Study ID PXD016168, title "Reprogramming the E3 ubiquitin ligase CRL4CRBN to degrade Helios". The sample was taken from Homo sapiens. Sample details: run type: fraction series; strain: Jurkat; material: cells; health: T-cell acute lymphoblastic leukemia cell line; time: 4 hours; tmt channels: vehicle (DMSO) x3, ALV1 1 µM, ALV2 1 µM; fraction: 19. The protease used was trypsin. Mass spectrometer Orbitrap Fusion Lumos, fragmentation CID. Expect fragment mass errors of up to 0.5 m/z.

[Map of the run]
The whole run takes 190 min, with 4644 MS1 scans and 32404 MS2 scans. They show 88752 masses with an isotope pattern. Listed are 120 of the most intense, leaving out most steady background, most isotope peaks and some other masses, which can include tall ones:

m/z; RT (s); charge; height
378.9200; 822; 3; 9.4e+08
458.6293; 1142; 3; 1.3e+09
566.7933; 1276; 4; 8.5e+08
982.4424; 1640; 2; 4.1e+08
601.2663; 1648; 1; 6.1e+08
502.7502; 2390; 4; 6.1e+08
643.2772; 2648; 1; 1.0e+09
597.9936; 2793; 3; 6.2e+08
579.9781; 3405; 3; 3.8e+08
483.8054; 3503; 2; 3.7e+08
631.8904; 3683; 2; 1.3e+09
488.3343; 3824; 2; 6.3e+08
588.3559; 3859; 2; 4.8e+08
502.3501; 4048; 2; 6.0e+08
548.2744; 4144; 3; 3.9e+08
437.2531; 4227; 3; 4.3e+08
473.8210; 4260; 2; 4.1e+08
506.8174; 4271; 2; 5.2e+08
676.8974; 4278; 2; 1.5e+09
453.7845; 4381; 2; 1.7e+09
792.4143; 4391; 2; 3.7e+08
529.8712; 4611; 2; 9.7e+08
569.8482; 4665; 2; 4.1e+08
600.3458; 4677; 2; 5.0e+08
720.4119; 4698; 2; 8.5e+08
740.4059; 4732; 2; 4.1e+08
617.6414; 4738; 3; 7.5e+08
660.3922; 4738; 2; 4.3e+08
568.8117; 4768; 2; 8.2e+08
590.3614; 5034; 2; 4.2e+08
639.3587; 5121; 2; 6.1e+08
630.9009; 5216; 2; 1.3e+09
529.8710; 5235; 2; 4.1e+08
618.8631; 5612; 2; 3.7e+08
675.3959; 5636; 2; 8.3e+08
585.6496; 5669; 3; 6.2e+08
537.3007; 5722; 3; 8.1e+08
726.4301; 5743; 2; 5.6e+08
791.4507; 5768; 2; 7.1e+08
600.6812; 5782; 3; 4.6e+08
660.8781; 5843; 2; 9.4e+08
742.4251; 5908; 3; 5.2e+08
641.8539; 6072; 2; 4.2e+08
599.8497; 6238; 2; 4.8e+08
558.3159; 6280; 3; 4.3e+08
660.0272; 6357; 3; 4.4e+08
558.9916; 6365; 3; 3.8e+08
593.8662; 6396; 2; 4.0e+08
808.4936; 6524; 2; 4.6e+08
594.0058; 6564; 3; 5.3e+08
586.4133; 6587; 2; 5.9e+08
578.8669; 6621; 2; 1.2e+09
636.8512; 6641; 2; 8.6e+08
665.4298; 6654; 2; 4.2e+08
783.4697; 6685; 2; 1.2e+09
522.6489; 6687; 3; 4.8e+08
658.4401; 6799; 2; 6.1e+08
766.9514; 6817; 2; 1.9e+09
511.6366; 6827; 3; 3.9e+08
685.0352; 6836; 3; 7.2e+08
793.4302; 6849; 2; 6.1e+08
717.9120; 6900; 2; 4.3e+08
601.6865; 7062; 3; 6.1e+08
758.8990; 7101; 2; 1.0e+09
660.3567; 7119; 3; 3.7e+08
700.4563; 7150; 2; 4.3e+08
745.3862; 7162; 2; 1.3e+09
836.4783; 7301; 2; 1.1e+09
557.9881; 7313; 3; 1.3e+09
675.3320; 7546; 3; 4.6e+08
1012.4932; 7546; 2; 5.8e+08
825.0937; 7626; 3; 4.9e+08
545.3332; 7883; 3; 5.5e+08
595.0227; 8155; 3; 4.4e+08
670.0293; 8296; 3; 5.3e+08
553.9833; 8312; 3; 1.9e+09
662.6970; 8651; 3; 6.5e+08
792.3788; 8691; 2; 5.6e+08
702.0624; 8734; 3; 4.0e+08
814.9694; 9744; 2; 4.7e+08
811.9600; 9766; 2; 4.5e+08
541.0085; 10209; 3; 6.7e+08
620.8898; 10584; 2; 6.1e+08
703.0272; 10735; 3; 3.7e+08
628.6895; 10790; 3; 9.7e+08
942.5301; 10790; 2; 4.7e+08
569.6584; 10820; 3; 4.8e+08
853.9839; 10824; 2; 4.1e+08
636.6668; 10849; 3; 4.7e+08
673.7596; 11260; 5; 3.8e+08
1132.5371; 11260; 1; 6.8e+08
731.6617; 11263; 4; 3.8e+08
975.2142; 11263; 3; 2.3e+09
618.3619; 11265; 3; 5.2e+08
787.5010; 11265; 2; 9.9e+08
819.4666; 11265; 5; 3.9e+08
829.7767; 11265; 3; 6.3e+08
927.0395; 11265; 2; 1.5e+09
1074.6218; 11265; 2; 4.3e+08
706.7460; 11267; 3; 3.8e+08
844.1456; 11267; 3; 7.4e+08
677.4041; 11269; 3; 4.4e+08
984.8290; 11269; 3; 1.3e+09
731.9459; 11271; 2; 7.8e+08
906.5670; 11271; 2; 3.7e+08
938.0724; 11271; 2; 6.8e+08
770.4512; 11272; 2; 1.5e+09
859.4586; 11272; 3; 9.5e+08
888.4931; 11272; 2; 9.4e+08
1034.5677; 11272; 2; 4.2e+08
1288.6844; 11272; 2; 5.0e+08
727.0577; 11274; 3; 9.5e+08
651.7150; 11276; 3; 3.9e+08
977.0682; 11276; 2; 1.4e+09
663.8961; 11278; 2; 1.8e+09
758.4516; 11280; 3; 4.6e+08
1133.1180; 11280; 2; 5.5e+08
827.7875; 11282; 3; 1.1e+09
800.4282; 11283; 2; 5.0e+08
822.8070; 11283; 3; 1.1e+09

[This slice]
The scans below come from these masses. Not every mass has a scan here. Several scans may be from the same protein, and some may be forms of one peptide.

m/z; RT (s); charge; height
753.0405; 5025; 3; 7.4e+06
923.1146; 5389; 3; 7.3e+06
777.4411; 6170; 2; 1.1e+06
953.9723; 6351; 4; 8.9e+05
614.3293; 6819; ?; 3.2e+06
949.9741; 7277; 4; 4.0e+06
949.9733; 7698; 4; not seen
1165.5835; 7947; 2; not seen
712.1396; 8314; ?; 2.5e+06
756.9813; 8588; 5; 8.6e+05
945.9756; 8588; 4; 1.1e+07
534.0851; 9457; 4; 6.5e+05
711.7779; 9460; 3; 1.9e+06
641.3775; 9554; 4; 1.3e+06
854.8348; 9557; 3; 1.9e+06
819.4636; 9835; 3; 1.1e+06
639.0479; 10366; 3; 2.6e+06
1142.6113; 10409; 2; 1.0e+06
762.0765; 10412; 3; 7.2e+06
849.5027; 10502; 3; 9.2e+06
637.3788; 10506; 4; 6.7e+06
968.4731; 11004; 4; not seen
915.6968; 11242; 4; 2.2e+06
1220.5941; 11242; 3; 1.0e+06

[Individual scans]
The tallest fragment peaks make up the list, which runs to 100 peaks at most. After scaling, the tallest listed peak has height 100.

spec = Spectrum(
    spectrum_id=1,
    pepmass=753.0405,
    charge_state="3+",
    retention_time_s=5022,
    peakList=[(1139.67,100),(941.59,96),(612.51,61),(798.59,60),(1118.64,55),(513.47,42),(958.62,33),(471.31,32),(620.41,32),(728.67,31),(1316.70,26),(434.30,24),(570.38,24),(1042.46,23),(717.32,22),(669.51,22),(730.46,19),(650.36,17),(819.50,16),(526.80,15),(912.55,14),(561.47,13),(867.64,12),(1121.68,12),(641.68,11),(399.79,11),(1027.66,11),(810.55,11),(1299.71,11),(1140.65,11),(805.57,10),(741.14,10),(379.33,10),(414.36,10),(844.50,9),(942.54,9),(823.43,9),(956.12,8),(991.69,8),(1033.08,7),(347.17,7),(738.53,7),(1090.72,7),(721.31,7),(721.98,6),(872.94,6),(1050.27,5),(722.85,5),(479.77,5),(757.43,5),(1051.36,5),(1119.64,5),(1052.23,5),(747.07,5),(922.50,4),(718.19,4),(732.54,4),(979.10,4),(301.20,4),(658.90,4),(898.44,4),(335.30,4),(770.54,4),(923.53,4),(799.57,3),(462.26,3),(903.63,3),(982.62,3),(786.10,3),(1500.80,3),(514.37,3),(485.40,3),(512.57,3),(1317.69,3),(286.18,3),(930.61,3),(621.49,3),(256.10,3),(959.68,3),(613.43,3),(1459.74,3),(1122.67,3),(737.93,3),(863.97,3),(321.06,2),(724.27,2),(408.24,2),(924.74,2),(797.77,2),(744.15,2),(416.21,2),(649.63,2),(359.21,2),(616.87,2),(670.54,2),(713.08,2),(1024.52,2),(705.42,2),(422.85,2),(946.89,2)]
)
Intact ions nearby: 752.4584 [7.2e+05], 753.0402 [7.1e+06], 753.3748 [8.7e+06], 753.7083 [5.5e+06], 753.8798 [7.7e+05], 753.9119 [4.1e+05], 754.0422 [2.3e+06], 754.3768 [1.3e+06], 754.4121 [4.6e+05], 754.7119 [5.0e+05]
Assignments:
434.30,y4
620.41,y5 +W
757.43,y6 +H
379.33,y6 2+
844.50,y7 +S
941.59,y8 +P
471.31,y8 2+
1139.67,y10 +PT
570.38,y10 2+
1299.71,y11 +C[+57.0215]
650.36,y11 2+
1459.74,y12 +C[+57.0215]
730.46,y12 2+
823.43,y14 2+ +GE
872.94,y15 2+ +V
922.50,y16 2+ +V
979.10,y17 2+ +L
301.20,b1 +[+229.1629]-A
414.36,b2 +L
513.47,b3 +V
612.51,b4 +V
669.51,b5 +G
798.59,b6 +E
399.79,b6 2+
958.62,b7 +C[+57.0215]
1118.64,b8 +C[+57.0215]
1316.70,b10 +PT
658.90,b10 2+
1500.80,b12 +PS
819.50,b13 2+ +H
912.55,b14 2+ +W
956.12,b15 2+ +S
991.69,b16 2+ +A
1121.68,y10-H2O
561.47,y10-H2O 2+
810.55,b13-H2O 2+
485.40,a3
770.54,a6
930.61,a7
1042.46,y9 or b17 2+
514.37,b3 isotope
613.43,b4 isotope
621.49,y5 isotope
670.54,b5 isotope
799.57,b6 isotope
942.54,y8 isotope
959.68,b7 isotope
1119.64,b8 isotope
1122.67,y10-H2O isotope
1140.65,y10 isotope
1317.69,b10 isotope
Proposed peptide: [+229.1629]-ALVVGEC[+57.0215]C[+57.0215]PTPSHWSATR
Confidence in the match: 0.99
From: Multifunctional protein CAD (CAD, P27708)

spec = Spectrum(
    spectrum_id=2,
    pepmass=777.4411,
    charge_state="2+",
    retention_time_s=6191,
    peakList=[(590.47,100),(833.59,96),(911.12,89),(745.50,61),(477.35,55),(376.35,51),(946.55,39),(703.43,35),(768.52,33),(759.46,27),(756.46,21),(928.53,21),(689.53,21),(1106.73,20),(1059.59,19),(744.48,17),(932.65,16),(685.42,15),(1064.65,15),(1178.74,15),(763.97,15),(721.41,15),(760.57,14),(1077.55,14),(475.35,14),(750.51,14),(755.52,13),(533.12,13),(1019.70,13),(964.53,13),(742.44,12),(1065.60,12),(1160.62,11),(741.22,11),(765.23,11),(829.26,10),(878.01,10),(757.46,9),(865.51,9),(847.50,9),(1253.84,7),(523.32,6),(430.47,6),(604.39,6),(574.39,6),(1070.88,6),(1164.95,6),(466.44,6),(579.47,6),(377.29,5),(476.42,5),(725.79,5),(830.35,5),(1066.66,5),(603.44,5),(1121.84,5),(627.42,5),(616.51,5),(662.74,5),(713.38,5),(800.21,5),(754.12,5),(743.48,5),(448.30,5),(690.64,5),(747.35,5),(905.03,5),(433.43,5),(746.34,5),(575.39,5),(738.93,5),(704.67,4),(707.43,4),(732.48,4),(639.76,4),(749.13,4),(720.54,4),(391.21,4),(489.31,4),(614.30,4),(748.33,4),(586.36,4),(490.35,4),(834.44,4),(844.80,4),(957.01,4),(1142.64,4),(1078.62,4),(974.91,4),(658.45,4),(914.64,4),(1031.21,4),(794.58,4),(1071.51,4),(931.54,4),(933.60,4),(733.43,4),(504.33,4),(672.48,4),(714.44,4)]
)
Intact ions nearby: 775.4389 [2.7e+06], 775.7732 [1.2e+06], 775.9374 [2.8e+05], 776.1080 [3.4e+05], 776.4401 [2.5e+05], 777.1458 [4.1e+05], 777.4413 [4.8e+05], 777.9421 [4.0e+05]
Assignments:
376.35,y1 +K[+229.1629]
477.35,y2 +T
590.47,y3 +I
689.53,y4 +V
833.59,y6 +GS
932.65,y7 +V
1019.70,y8 +S
1106.73,y9 +S
1253.84,y10 +F
448.30,b5
721.41,b8 +SSV
865.51,b10 +GS
964.53,b11 +V
1077.55,b12 +I
1178.74,b13 +T
672.48,y4-NH3
759.46,y5-NH3
914.64,y7-H2O
604.39,b7-H2O
703.43,b8-H2O
847.50,b10-H2O
946.55,b11-H2O
1059.59,b12-H2O
1160.62,b13-H2O
768.52,p-H2O 2+
377.29,y1 isotope
690.64,y4 isotope
760.57,y5-NH3 isotope
834.44,y6 isotope
933.60,y7 isotope
1078.62,b12 isotope
Proposed peptide: ASAAFSSVGSVITK[+229.1629]
Confidence in the match: 0.99
From: Tumor protein D52 (TPD52, P55327)

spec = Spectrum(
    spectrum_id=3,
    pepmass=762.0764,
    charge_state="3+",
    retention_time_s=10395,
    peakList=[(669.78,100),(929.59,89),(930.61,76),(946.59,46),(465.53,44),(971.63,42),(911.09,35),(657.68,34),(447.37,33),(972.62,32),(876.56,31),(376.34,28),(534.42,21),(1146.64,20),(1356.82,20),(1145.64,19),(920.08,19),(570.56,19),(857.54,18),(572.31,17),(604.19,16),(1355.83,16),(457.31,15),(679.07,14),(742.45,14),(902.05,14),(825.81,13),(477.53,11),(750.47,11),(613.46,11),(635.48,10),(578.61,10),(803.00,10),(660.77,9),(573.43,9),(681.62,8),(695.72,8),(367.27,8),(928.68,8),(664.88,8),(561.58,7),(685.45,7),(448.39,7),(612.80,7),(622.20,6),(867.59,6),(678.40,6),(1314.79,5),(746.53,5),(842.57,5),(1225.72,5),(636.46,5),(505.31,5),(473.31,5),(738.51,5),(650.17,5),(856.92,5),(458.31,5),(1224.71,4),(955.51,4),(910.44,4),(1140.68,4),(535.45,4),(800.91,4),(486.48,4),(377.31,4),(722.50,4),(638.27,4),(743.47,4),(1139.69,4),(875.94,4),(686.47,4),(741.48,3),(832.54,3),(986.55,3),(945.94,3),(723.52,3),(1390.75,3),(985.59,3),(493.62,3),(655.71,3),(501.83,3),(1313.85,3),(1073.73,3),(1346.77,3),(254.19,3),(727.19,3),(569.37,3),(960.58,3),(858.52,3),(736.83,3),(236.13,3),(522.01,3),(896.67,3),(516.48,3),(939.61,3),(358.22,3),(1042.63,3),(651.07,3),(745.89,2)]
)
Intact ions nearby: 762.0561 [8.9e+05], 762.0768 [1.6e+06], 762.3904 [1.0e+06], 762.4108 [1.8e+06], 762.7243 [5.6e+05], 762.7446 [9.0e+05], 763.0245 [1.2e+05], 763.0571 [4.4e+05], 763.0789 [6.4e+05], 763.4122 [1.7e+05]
Assignments:
457.31,y4
572.31,y5 +D
685.45,y6 +L
832.54,y7 +F
929.59,y8 +P
465.53,y8 2+
1042.63,y9 +L
522.01,y9 2+
1313.85,y12 +PSS
657.68,y12 2+
570.56,b3 +[+229.1629]-LVQ
741.48,b5 +NG
842.57,b6 +T
578.61,b9 2+ +EPS
1355.83,b11 +SL
1224.71,b10-H2O
1225.72,b10-NH3
669.78,b11-H2O 2+
971.63,b7 or y18 2+
458.31,y4 isotope
573.43,y5 isotope
686.47,y6 isotope
Proposed peptide: [+229.1629]-LVQNGTEPSSLPFLDPNAR
Confidence in the match: 0.99
From: Multifunctional protein CAD (CAD, P27708)

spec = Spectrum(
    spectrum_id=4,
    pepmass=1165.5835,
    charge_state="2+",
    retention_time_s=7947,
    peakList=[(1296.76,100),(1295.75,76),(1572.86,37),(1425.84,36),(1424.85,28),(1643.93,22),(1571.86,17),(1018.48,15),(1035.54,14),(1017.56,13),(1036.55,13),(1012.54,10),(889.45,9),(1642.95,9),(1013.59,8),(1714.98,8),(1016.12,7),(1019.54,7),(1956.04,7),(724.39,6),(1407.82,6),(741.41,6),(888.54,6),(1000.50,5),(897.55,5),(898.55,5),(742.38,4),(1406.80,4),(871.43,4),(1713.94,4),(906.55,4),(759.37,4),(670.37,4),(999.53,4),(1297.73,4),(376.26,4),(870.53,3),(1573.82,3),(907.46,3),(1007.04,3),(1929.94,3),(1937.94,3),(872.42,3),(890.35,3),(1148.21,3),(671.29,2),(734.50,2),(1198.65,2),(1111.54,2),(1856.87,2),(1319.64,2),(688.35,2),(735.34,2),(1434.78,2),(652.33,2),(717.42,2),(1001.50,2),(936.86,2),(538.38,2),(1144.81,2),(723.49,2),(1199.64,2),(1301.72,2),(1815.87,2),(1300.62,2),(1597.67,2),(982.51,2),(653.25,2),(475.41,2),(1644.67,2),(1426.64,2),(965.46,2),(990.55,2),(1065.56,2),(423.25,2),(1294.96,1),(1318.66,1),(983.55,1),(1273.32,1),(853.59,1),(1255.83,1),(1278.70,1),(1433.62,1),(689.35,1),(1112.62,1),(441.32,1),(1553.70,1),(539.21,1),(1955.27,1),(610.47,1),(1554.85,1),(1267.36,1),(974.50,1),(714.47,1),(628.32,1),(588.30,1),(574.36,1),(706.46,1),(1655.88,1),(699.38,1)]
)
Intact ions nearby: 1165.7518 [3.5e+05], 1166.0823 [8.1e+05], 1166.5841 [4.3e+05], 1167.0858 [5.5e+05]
Assignments:
376.26,y1 +K[+229.1629]
475.41,y2 +V
734.50,y4 +C[+57.0215]V
897.55,y5 +Y
1012.54,y6 +D
1111.54,y7 +V
1198.65,y8 +S
1295.75,y9 +P
1424.85,y10 +E
1571.86,y11 +F
1642.95,y12 +A
1713.94,y13 +A
688.35,b8
759.37,b9 +A
906.55,b10 +F
1035.54,b11 +E
1318.66,b14 +PSV
717.42,y4-NH3
1406.80,y10-H2O
1407.82,y10-NH3
670.37,b8-H2O
741.41,b9-H2O
888.54,b10-H2O
889.45,b10-NH3
1017.56,b11-H2O
1018.48,b11-NH3
1937.94,b19-NH3
689.35,b8 isotope
890.35,b10-NH3 isotope
907.46,b10 isotope
1019.54,b11-NH3 isotope
1112.62,y7 isotope
1199.64,y8 isotope
Proposed peptide: NSVTGGTAAFEPSVDYC[+57.0215]VVK[+229.1629]
Confidence in the match: 0.99
From: Multifunctional protein CAD (CAD, P27708)

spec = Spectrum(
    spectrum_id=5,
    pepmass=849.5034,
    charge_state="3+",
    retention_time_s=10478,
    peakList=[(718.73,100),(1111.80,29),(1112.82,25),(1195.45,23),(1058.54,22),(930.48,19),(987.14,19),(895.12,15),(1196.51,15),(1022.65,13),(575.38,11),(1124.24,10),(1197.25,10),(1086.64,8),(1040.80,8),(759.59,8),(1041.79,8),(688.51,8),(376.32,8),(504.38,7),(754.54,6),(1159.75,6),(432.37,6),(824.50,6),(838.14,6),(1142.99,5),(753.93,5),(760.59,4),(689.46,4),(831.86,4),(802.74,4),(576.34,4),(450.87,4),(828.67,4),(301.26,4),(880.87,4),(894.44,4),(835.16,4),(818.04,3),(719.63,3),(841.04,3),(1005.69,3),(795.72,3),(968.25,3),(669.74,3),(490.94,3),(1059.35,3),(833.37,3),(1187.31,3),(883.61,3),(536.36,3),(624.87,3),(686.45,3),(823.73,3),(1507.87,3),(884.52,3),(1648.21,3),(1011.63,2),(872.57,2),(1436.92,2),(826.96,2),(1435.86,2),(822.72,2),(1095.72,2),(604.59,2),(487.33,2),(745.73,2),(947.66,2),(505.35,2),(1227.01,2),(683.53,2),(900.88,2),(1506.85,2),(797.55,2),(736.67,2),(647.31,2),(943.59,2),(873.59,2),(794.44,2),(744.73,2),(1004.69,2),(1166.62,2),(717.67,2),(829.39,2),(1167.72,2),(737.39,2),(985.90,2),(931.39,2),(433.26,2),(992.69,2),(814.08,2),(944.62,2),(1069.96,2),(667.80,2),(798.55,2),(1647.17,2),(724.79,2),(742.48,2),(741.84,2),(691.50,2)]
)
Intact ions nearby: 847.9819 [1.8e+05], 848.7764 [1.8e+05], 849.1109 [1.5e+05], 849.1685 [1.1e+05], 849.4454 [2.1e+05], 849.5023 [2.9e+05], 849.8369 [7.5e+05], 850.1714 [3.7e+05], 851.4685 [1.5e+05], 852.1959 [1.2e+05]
Assignments:
376.32,y1 +K[+229.1629]
504.38,y2 +Q
575.38,y3 +A
688.51,y4 +L
759.59,y5 +A
1040.80,y8 +PAL
1111.80,y9 +A
1647.17,y14
1058.54,y18 2+
301.26,b1 +[+229.1629]-A
432.37,b2 +M
450.87,b6 2+
1435.86,b11
718.73,b11 2+
1506.85,b12 +A
753.93,b12 2+
802.74,b13 2+ +P
838.14,b14 2+ +A
930.48,b16 2+ +LA
487.33,y2-NH3
883.61,b6-NH3
433.26,b2 isotope
505.35,y2 isotope
576.34,y3 isotope
689.46,y4 isotope
760.59,y5 isotope
1112.82,y9 isotope
1436.92,b11 isotope
Proposed peptide: [+229.1629]-AMPNTRPPIIDAPALALAQK[+229.1629]
Confidence in the match: 0.99
From: Multifunctional protein CAD (CAD, P27708)

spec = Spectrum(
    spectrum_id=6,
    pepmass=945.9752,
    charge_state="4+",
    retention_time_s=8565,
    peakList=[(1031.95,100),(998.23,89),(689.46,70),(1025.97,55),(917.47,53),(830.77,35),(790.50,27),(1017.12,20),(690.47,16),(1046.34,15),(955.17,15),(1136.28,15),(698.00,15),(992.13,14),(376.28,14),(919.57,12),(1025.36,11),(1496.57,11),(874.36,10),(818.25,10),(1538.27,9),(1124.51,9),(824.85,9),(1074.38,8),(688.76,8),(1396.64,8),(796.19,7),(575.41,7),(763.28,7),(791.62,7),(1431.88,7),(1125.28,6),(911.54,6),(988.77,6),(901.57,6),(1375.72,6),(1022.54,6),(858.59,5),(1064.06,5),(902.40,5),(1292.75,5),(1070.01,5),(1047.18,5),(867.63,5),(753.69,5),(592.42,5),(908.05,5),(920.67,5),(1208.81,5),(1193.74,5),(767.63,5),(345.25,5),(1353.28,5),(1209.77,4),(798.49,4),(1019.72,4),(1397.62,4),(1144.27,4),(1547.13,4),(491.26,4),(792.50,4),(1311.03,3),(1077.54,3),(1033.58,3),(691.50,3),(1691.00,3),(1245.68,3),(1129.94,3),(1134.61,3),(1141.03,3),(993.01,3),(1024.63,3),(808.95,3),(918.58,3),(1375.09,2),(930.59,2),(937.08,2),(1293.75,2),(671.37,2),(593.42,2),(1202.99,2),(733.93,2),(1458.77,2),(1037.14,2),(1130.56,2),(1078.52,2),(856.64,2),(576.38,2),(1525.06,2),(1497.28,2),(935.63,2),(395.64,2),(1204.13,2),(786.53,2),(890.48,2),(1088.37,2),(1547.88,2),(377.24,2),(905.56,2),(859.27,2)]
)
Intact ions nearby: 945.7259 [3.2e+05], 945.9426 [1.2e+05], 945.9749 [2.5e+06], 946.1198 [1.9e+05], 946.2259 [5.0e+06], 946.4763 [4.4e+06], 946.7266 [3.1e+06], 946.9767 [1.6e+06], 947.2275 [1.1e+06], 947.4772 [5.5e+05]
Assignments:
376.28,y1 +K[+229.1629]
491.26,y2 +D
592.42,y3 +T
689.46,y4 +P
345.25,y4 2+
790.50,y5 +T
919.57,y6 +E
1292.75,y9 +MEL
1691.00,y13
1024.63,y14 2+ +K[+229.1629]
1074.38,y15 2+ +V
1124.51,y16 2+ +T
1077.54,b7
1134.61,b8 +G
1396.64,b10 +FD
867.63,b13 2+ +HTV
1046.34,b14 2+ +K[+229.1629]
698.00,b14 3+
1144.27,b16 2+ +PV
830.77,b18 3+ +SD
874.36,b19 3+ +M
917.47,b20 3+ +E
1431.88,b21 2+ +L
955.17,b21 3+
1496.57,b22 2+ +E
998.23,b22 3+
1031.95,b23 3+ +T
1136.28,b26 3+ +PTD
901.57,y6-H2O
818.25,b12 2+ or b5
992.13,b22-H2O 3+ or b22-NH3 3+
377.24,y1 isotope
593.42,y3 isotope
690.47,y4 isotope
791.62,y5 isotope
920.67,y6 isotope
1078.52,b7 isotope
1293.75,y9 isotope
1397.62,b10 isotope
Proposed peptide: [+229.1629]-MVDENC[+57.0215]VGFDHTVK[+229.1629]PVSDMELETPTDK[+229.1629]
Confidence in the match: 0.99
From: Multifunctional protein CAD (CAD, P27708)

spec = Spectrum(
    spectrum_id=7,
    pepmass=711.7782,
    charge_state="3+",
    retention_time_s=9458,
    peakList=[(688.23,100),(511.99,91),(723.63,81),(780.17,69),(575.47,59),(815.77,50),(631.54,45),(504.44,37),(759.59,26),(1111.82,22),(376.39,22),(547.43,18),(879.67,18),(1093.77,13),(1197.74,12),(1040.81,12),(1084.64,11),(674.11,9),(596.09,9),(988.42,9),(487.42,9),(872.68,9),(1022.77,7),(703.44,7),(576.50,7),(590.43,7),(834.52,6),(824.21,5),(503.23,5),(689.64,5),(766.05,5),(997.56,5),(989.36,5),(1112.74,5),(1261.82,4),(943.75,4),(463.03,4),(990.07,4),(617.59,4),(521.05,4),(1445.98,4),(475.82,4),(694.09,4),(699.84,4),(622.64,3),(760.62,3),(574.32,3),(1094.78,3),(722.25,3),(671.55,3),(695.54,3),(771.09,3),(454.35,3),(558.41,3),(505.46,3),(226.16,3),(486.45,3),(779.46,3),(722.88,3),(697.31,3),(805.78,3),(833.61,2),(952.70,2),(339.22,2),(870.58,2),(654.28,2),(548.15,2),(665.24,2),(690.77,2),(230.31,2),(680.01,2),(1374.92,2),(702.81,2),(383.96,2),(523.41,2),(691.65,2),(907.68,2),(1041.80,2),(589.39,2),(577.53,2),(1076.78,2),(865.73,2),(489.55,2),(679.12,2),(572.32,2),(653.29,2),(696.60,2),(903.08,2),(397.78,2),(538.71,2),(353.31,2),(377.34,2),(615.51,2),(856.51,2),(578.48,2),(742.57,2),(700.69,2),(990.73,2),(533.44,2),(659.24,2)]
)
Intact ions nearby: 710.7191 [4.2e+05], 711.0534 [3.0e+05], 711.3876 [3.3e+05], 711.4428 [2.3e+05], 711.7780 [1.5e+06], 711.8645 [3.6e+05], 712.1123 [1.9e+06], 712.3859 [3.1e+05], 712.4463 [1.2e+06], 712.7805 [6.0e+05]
Against scan 5, the neutral mass is about 413.18 Da lighter. Shared peaks include that scan's y1, y2, y3, y5, y8 and y9. Shifted by that mass, divided by the ion's charge: scan 5's b11 to 1022.77 (b7 here), b11 2+ to 511.99 (b7 2+ here), b12 to 1093.77 (b8 here), b12 2+ to 547.43 (b8 2+ here), b13 2+ to 596.09 (b9 2+ here).
Assignments:
376.39,y1 +K[+229.1629]
504.44,y2 +Q
575.47,y3 +A
759.59,y5 +AL
872.68,y6 +L
943.75,y7 +A
1040.81,y8 +P
521.05,y8 2+
1111.82,y9 +A
824.21,y14 2+
487.42,b2 +[+229.1629]-TR
907.68,b6
1022.77,b7 +D
511.99,b7 2+
1093.77,b8 +A
547.43,b8 2+
596.09,b9 2+ +P
1261.82,b10 +A
631.54,b10 2+
1374.92,b11 +L
688.23,b11 2+
1445.98,b12 +A
723.63,b12 2+
780.17,b13 2+ +L
815.77,b14 2+ +A
486.45,y2-H2O
558.41,y3-NH3
671.55,y4-NH3
879.67,b15 2+ or a6
377.34,y1 isotope
505.46,y2 isotope
576.50,y3 isotope
760.62,y5 isotope
1041.80,y8 isotope
1112.74,y9 isotope
Proposed peptide: [+229.1629]-TRPPIIDAPALALAQK[+229.1629]
Confidence in the match: 0.99
From: Multifunctional protein CAD (CAD, P27708)

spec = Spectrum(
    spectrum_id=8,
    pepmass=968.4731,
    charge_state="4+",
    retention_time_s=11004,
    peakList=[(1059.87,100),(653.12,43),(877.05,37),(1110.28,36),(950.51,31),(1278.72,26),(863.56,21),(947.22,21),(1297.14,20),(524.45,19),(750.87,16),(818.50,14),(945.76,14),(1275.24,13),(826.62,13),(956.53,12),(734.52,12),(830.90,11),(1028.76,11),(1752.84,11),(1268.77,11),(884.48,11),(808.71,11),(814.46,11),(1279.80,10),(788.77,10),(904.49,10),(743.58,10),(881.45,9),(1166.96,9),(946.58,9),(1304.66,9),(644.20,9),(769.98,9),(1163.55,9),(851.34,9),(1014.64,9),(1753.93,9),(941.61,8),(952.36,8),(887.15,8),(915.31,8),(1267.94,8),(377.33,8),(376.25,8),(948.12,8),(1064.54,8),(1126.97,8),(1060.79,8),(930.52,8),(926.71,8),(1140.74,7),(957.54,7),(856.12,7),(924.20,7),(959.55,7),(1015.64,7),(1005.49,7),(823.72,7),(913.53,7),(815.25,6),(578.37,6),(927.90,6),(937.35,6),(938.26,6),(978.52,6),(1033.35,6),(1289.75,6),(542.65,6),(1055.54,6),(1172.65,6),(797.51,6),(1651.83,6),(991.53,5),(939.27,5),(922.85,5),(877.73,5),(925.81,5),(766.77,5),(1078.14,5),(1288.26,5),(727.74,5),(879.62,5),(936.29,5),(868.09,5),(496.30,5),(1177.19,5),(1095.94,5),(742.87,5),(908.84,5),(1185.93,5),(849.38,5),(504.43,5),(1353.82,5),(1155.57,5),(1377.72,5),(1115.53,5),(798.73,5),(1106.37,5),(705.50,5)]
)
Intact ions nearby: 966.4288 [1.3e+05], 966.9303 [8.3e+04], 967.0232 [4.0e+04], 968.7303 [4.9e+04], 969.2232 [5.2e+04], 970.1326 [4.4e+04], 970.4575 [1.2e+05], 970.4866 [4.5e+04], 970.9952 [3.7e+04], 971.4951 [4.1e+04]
Assignments:
376.25,y1 +K[+229.1629]
978.52,y7
1304.66,y10 +PTQ
653.12,y10 2+
750.87,y12 2+ +PV
830.90,y13 2+ +C[+57.0215]
881.45,y14 2+ +T
1059.87,y17 2+ +PC[+57.0215]V
1110.28,y18 2+ +T
1166.96,y19 2+ +L
904.49,b6
1064.54,b7 +C[+57.0215]
1163.55,b8 +V
1278.72,b9 +D
769.98,b11 2+ +PY
1651.83,b12 +L
826.62,b12 2+
1752.84,b13 +T
877.05,b13 2+
1005.49,b15 2+ +PC[+57.0215]
1279.80,b9 isotope
1753.93,b13 isotope
Proposed peptide: [+229.1629]-NLC[+57.0215]SSLC[+57.0215]VDPYLTPC[+57.0215]VTC[+57.0215]PVPTQSGQENSK[+229.1629] isolated at M+1
Confidence in the match: 0.99
From: TATA-binding protein-associated factor 172 (BTAF1, O14981)

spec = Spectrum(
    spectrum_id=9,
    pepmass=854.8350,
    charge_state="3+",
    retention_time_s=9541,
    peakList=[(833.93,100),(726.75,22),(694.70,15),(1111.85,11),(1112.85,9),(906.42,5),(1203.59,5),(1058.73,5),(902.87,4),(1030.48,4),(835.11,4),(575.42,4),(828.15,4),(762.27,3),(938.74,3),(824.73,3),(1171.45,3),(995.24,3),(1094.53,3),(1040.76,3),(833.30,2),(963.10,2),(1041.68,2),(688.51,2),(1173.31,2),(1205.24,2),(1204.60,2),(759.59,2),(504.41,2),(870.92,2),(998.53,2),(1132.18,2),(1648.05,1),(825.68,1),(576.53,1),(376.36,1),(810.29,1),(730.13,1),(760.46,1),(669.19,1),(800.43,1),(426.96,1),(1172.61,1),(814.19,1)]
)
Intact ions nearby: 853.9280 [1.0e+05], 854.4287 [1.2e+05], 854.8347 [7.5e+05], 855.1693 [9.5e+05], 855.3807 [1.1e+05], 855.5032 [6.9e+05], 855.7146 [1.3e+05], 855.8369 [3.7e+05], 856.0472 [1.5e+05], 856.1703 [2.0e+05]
Compared with scan 5, this peptide measures about 15.99 Da heavier. The peaks in common include scan 5's y1, y2, y3, y4, y5, y8 and y9. Shifted by that mass, divided by the ion's charge: that scan's b11 2+ to 726.75, b12 2+ to 762.27.
Assignments:
376.36,y1 +K[+229.1629]
504.41,y2 +Q
575.42,y3 +A
688.51,y4 +L
759.59,y5 +A
1040.76,y8 +PAL
1111.85,y9 +A
726.75,b11 2+
762.27,b12 2+ +A
1030.48,b18 2+
576.53,y3 isotope
1112.85,y9 isotope
Proposed peptide: [+229.1629]-AM[+15.9949]PNTRPPIIDAPALALAQK[+229.1629]
Confidence in the match: 0.98
From: Multifunctional protein CAD (CAD, P27708)

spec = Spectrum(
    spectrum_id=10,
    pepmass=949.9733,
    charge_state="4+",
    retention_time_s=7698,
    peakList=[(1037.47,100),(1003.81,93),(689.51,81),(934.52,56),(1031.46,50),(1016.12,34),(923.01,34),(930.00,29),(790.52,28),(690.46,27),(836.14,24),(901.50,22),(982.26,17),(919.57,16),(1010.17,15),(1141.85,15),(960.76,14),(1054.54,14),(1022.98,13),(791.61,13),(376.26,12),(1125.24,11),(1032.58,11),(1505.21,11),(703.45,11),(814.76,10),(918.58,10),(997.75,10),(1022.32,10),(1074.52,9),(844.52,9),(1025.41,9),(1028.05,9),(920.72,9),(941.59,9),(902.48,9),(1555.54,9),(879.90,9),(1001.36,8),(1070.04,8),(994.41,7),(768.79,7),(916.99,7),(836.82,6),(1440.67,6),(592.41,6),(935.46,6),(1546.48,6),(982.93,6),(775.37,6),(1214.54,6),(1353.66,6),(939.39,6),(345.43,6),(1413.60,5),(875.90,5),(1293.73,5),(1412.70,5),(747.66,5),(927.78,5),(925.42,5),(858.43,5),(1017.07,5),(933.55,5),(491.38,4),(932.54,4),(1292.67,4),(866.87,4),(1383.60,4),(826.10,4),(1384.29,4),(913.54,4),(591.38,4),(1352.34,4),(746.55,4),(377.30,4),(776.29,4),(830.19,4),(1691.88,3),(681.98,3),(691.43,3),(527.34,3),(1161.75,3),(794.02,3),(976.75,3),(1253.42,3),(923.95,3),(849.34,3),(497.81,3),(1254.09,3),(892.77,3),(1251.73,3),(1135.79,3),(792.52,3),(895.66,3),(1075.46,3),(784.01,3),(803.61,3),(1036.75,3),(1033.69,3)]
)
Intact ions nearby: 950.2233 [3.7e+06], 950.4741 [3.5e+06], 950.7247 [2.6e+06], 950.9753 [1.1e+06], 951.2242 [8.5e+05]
Relative to scan 6, this peptide measures about 15.99 Da heavier. The peaks in common include that scan's y1, y2, y3, y4, y5, y6, y9 and y15 2+. Shifted by that mass, divided by the ion's charge: that scan's b10 to 1412.70, b18 3+ to 836.14.
Assignments:
376.26,y1 +K[+229.1629]
491.38,y2 +D
592.41,y3 +T
689.51,y4 +P
790.52,y5 +T
919.57,y6 +E
1161.75,y8 +EL
1292.67,y9 +M
1074.52,y15 2+
591.38,b3 +[+229.1629]-M[+15.9949]VD
994.41,b6 +ENC[+57.0215]
1412.70,b10
775.37,b11 2+ +H
1253.42,b18 2+
836.14,b18 3+
901.50,y6-H2O
703.45,b14 3+ or b4-NH3
690.46,y4 isotope
791.61,y5 isotope
920.72,y6 isotope
1413.60,b10 isotope
Proposed peptide: [+229.1629]-M[+15.9949]VDENC[+57.0215]VGFDHTVK[+229.1629]PVSDMELETPTDK[+229.1629]
Confidence in the match: 0.99
From: Multifunctional protein CAD (CAD, P27708)

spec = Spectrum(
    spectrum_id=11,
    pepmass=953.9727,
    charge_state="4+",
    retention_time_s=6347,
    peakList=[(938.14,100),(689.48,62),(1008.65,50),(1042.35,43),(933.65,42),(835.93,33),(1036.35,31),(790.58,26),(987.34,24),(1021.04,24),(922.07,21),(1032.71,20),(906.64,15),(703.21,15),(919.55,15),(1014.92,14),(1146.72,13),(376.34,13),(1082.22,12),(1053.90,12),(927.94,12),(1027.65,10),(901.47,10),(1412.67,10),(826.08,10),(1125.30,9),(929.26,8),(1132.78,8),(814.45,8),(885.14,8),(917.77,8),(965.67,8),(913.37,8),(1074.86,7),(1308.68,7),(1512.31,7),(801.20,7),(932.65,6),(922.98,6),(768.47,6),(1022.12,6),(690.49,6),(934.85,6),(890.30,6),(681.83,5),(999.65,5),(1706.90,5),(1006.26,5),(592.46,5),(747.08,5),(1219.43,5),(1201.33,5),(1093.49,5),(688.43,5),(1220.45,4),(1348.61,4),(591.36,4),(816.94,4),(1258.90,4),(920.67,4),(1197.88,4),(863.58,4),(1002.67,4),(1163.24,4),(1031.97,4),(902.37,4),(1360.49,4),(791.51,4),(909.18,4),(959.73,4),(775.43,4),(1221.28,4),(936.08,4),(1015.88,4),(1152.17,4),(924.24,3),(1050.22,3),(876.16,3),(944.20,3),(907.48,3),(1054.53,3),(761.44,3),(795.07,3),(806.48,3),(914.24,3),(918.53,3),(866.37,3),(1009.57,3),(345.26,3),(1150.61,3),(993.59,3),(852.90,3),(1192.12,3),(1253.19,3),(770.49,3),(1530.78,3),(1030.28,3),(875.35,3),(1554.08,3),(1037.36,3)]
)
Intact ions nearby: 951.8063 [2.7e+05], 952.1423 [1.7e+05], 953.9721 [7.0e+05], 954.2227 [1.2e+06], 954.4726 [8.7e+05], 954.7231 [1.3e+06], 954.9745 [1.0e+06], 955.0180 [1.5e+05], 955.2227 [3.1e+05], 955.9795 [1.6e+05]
Relative to scan 10, this peptide measures about 16.00 Da heavier. Shared peaks include scan 10's b11 2+, b18 2+, b18 3+, y1, y3, y4, y5 and y6. Shifted by that mass, divided by the ion's charge: that scan's y9 to 1308.68, y15 2+ to 1082.22.
Assignments:
376.34,y1 +K[+229.1629]
592.46,y3 +TD
689.48,y4 +P
345.26,y4 2+
790.58,y5 +T
919.55,y6 +E
1308.68,y9 +M[+15.9949]EL
1706.90,y13
1082.22,y15 2+ +VK[+229.1629]
1132.78,y16 2+ +T
1201.33,y17 2+ +H
1258.90,y18 2+ +D
591.36,b3 +[+229.1629]-M[+15.9949]VD
1093.49,b7
1150.61,b8 +G
1412.67,b10 +FD
775.43,b11 2+ +H
826.08,b12 2+ +T
1053.90,b14 2+ +VK[+229.1629]
703.21,b14 3+
1152.17,b16 2+ +PV
1253.19,b18 2+ +SD
835.93,b18 3+
927.94,b20 3+ +M[+15.9949]E
1512.31,b22 2+ +LE
1008.65,b22 3+
1042.35,b23 3+ +T
806.48,a5
1032.71,y7 or y14 2+
1146.72,b26 3+ or y26 3+
690.49,y4 isotope
791.51,y5 isotope
920.67,y6 isotope
Proposed peptide: [+229.1629]-M[+15.9949]VDENC[+57.0215]VGFDHTVK[+229.1629]PVSDM[+15.9949]ELETPTDK[+229.1629]
Confidence in the match: 0.99
From: Multifunctional protein CAD (CAD, P27708)

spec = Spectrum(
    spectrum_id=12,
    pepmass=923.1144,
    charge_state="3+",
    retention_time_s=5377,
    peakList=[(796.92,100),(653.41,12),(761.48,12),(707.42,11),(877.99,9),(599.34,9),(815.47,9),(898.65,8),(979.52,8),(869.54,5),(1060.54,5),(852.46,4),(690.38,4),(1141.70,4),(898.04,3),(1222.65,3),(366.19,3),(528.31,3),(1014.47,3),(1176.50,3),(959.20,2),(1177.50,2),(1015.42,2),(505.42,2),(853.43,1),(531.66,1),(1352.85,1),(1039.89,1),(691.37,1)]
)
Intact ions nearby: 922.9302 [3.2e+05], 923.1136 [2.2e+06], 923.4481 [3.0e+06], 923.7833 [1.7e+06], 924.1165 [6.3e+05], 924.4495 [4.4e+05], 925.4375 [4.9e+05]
Assignments: no assignments
Proposed peptide: unknown

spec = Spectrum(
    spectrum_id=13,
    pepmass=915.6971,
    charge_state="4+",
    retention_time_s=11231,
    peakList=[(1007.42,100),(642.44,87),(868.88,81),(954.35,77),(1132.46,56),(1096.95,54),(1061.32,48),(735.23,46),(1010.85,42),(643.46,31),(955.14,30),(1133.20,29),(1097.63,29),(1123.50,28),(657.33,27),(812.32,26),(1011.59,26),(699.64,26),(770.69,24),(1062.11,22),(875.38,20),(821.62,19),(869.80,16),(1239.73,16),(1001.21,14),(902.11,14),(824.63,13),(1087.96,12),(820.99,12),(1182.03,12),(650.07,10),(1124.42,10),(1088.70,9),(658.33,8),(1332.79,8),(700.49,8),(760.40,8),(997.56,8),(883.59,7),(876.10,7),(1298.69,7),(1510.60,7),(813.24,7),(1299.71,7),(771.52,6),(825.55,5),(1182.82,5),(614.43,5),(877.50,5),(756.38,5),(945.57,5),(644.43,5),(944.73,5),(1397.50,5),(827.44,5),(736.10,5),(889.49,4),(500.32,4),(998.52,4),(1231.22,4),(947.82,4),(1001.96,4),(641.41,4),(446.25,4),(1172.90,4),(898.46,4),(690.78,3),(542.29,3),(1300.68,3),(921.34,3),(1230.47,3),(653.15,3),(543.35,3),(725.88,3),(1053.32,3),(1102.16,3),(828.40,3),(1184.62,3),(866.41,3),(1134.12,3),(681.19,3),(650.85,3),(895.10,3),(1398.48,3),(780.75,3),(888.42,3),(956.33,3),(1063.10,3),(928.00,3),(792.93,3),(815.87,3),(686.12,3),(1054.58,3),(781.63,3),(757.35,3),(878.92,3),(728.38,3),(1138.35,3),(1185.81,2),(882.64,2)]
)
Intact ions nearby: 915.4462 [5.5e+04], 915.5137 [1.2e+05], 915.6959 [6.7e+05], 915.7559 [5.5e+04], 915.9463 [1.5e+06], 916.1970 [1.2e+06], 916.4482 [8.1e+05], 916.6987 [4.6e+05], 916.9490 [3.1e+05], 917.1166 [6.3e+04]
Assignments:
1088.70,y8
824.63,y13 2+
954.35,y16 2+ +SAT
1010.85,y17 2+ +I
1061.32,y18 2+ +T
1096.95,y19 2+ +A
1132.46,y20 2+ +A
1182.03,y21 2+ +V
446.25,b2 +[+229.1629]-TD
642.44,b4 +PV
997.56,b7 +PEE
1054.58,b8 +G
1298.69,b10 +ED
650.07,b10 2+
1007.42,b18 2+
1123.50,y20-NH3 2+ or y20-H2O 2+
643.46,b4 isotope
998.52,b7 isotope
1299.71,b10 isotope
Proposed peptide: [+229.1629]-TDPVPEEGEDVAATISATETLSEEEQEELRR
Confidence in the match: 0.99
From: Tumor protein D52 (TPD52, P55327)

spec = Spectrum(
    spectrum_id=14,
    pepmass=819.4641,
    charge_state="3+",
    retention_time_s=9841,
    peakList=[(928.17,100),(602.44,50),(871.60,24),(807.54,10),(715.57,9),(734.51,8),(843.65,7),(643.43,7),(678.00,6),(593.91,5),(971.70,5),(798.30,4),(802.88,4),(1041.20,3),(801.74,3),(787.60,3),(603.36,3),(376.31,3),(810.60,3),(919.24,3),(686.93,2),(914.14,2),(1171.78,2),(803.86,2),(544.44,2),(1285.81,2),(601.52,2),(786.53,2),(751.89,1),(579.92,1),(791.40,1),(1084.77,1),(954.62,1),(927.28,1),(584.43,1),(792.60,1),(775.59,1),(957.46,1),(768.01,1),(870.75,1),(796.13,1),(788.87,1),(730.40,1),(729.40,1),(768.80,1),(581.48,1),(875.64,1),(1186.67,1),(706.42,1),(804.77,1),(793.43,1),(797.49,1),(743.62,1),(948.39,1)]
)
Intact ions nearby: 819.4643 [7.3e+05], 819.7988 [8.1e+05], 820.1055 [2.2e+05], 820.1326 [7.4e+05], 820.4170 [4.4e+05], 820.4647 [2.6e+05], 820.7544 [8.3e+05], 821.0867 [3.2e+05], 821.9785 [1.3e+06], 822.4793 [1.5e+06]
Assignments:
376.31,y1 +K[+229.1629]
602.44,y3 +PE
715.57,y4 +L
843.65,y5 +Q
971.70,y6 +Q
1171.78,y8 +SL
544.44,b8 2+
1186.67,b9 +V
593.91,b9 2+
1285.81,b10 +V
643.43,b10 2+
686.93,b11 2+ +S
807.54,b13 2+ +LQ
871.60,b14 2+ +Q
928.17,b15 2+ +L
1041.20,b17 2+ +PE
678.00,b11-H2O 2+
734.51,b12-H2O 2+
919.24,b15-H2O 2+
603.36,y3 isotope
Proposed peptide: [+229.1629]-VHTFAAC[+57.0215]AVVSLQQLPEK[+229.1629]
Confidence in the match: 0.99
From: TATA-binding protein-associated factor 172 (BTAF1, O14981)

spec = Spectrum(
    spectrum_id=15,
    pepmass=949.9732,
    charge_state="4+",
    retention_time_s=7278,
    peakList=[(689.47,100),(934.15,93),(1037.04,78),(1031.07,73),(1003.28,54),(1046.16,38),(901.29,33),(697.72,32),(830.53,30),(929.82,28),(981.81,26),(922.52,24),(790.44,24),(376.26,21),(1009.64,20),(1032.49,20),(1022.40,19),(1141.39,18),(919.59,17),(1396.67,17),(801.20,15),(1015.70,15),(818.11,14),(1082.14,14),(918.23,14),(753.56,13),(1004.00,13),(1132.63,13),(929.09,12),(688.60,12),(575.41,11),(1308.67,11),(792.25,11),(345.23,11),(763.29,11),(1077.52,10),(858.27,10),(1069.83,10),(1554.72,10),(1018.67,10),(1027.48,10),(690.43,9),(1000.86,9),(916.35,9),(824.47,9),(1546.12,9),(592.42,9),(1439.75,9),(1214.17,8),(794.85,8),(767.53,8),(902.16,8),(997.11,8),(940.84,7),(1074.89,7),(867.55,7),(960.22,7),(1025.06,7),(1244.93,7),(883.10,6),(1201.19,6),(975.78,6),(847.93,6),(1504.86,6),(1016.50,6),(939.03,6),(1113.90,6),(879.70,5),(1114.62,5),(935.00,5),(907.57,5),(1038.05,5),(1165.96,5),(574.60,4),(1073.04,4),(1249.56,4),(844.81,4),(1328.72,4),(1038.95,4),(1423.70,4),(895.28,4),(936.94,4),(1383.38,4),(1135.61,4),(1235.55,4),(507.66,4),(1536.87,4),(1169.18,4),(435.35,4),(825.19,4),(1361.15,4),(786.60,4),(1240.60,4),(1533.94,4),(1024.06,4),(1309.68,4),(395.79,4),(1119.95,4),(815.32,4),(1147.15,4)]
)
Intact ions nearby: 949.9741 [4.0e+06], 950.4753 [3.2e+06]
The same precursor as scan 10, but 7 min earlier. A modification may sit on another residue here, which would move the fragments between the two sites. Shared peaks include that scan's y1, y3, y4, y5 and y6.
Assignments:
376.26,y1 +K[+229.1629]
592.42,y3 +TD
689.47,y4 +P
345.23,y4 2+
790.44,y5 +T
395.79,y5 2+
919.59,y6 +E
1308.67,y9 +M[+15.9949]EL
1423.70,y10 +D
1082.14,y15 2+
1132.63,y16 2+ +T
1201.19,y17 2+ +H
1077.52,b7
1396.67,b10 +GFD
867.55,b13 2+ +HTV
1046.16,b14 2+ +K[+229.1629]
697.72,b14 3+
763.29,b16 3+ +PV
792.25,b17 3+ +S
830.53,b18 3+ +D
1383.38,b20 2+ +M[+15.9949]E
922.52,b20 3+
1439.75,b21 2+ +L
1003.28,b22 3+ +E
1554.72,b23 2+ +T
1141.39,b26 3+ +PTD
575.41,b3 or y3-NH3
801.20,y17 3+ or b5-NH3
1032.49,y7 or y14 2+
1037.04,b23 3+ or b14-H2O 2+
690.43,y4 isotope
1309.68,y9 isotope
Proposed peptide: [+229.1629]-MVDENC[+57.0215]VGFDHTVK[+229.1629]PVSDM[+15.9949]ELETPTDK[+229.1629]
Confidence in the match: 0.99
From: Multifunctional protein CAD (CAD, P27708)

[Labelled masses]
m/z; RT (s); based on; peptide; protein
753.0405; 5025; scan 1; [+229.1629]-ALVVGEC[+57.0215]C[+57.0215]PTPSHWSATR; CAD
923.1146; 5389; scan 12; unknown; -
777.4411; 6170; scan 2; ASAAFSSVGSVITK[+229.1629]; TPD52
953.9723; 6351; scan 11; [+229.1629]-M[+15.9949]VDENC[+57.0215]VGFDHTVK[+229.1629]PVSDM[+15.9949]ELETPTDK[+229.1629]; CAD
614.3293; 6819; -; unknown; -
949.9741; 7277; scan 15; [+229.1629]-MVDENC[+57.0215]VGFDHTVK[+229.1629]PVSDM[+15.9949]ELETPTDK[+229.1629]; CAD
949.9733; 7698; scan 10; [+229.1629]-M[+15.9949]VDENC[+57.0215]VGFDHTVK[+229.1629]PVSDMELETPTDK[+229.1629]; CAD
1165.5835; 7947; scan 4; NSVTGGTAAFEPSVDYC[+57.0215]VVK[+229.1629]; CAD
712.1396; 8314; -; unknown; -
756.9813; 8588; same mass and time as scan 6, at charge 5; [+229.1629]-MVDENC[+57.0215]VGFDHTVK[+229.1629]PVSDMELETPTDK[+229.1629]; CAD
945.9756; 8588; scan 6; [+229.1629]-MVDENC[+57.0215]VGFDHTVK[+229.1629]PVSDMELETPTDK[+229.1629]; CAD
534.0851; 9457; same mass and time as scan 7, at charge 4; [+229.1629]-TRPPIIDAPALALAQK[+229.1629]; CAD
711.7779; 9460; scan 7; [+229.1629]-TRPPIIDAPALALAQK[+229.1629]; CAD
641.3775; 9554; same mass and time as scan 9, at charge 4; [+229.1629]-AM[+15.9949]PNTRPPIIDAPALALAQK[+229.1629]; CAD
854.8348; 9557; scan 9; [+229.1629]-AM[+15.9949]PNTRPPIIDAPALALAQK[+229.1629]; CAD
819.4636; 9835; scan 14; [+229.1629]-VHTFAAC[+57.0215]AVVSLQQLPEK[+229.1629]; BTAF1
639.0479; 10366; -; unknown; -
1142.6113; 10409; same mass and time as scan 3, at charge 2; [+229.1629]-LVQNGTEPSSLPFLDPNAR; CAD
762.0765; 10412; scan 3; [+229.1629]-LVQNGTEPSSLPFLDPNAR; CAD
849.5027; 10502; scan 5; [+229.1629]-AMPNTRPPIIDAPALALAQK[+229.1629]; CAD
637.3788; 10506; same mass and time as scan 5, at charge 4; [+229.1629]-AMPNTRPPIIDAPALALAQK[+229.1629]; CAD
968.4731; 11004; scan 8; [+229.1629]-NLC[+57.0215]SSLC[+57.0215]VDPYLTPC[+57.0215]VTC[+57.0215]PVPTQSGQENSK[+229.1629] isolated at M+1; BTAF1
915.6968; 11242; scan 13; [+229.1629]-TDPVPEEGEDVAATISATETLSEEEQEELRR; TPD52
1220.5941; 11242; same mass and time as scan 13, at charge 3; [+229.1629]-TDPVPEEGEDVAATISATETLSEEEQEELRR; TPD52

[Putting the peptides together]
- Scans 1, 3, 4, 5, 6, 7, 9, 10, 11 and 15: 6 peptides of Multifunctional protein CAD (CAD, P27708). These scans cover residues 85-102, 138-156, 720-739, 782-808 and 1502-1521 of its 2225 residues.
- Scans 2 and 13: 2 peptides of Tumor protein D52 (TPD52, P55327). These scans cover residues 51-81 and 150-163 of its 224 residues.
- Scans 8 and 14: 2 peptides of TATA-binding protein-associated factor 172 (BTAF1, O14981). These scans cover residues 856-873 and 922-951 of its 1849 residues.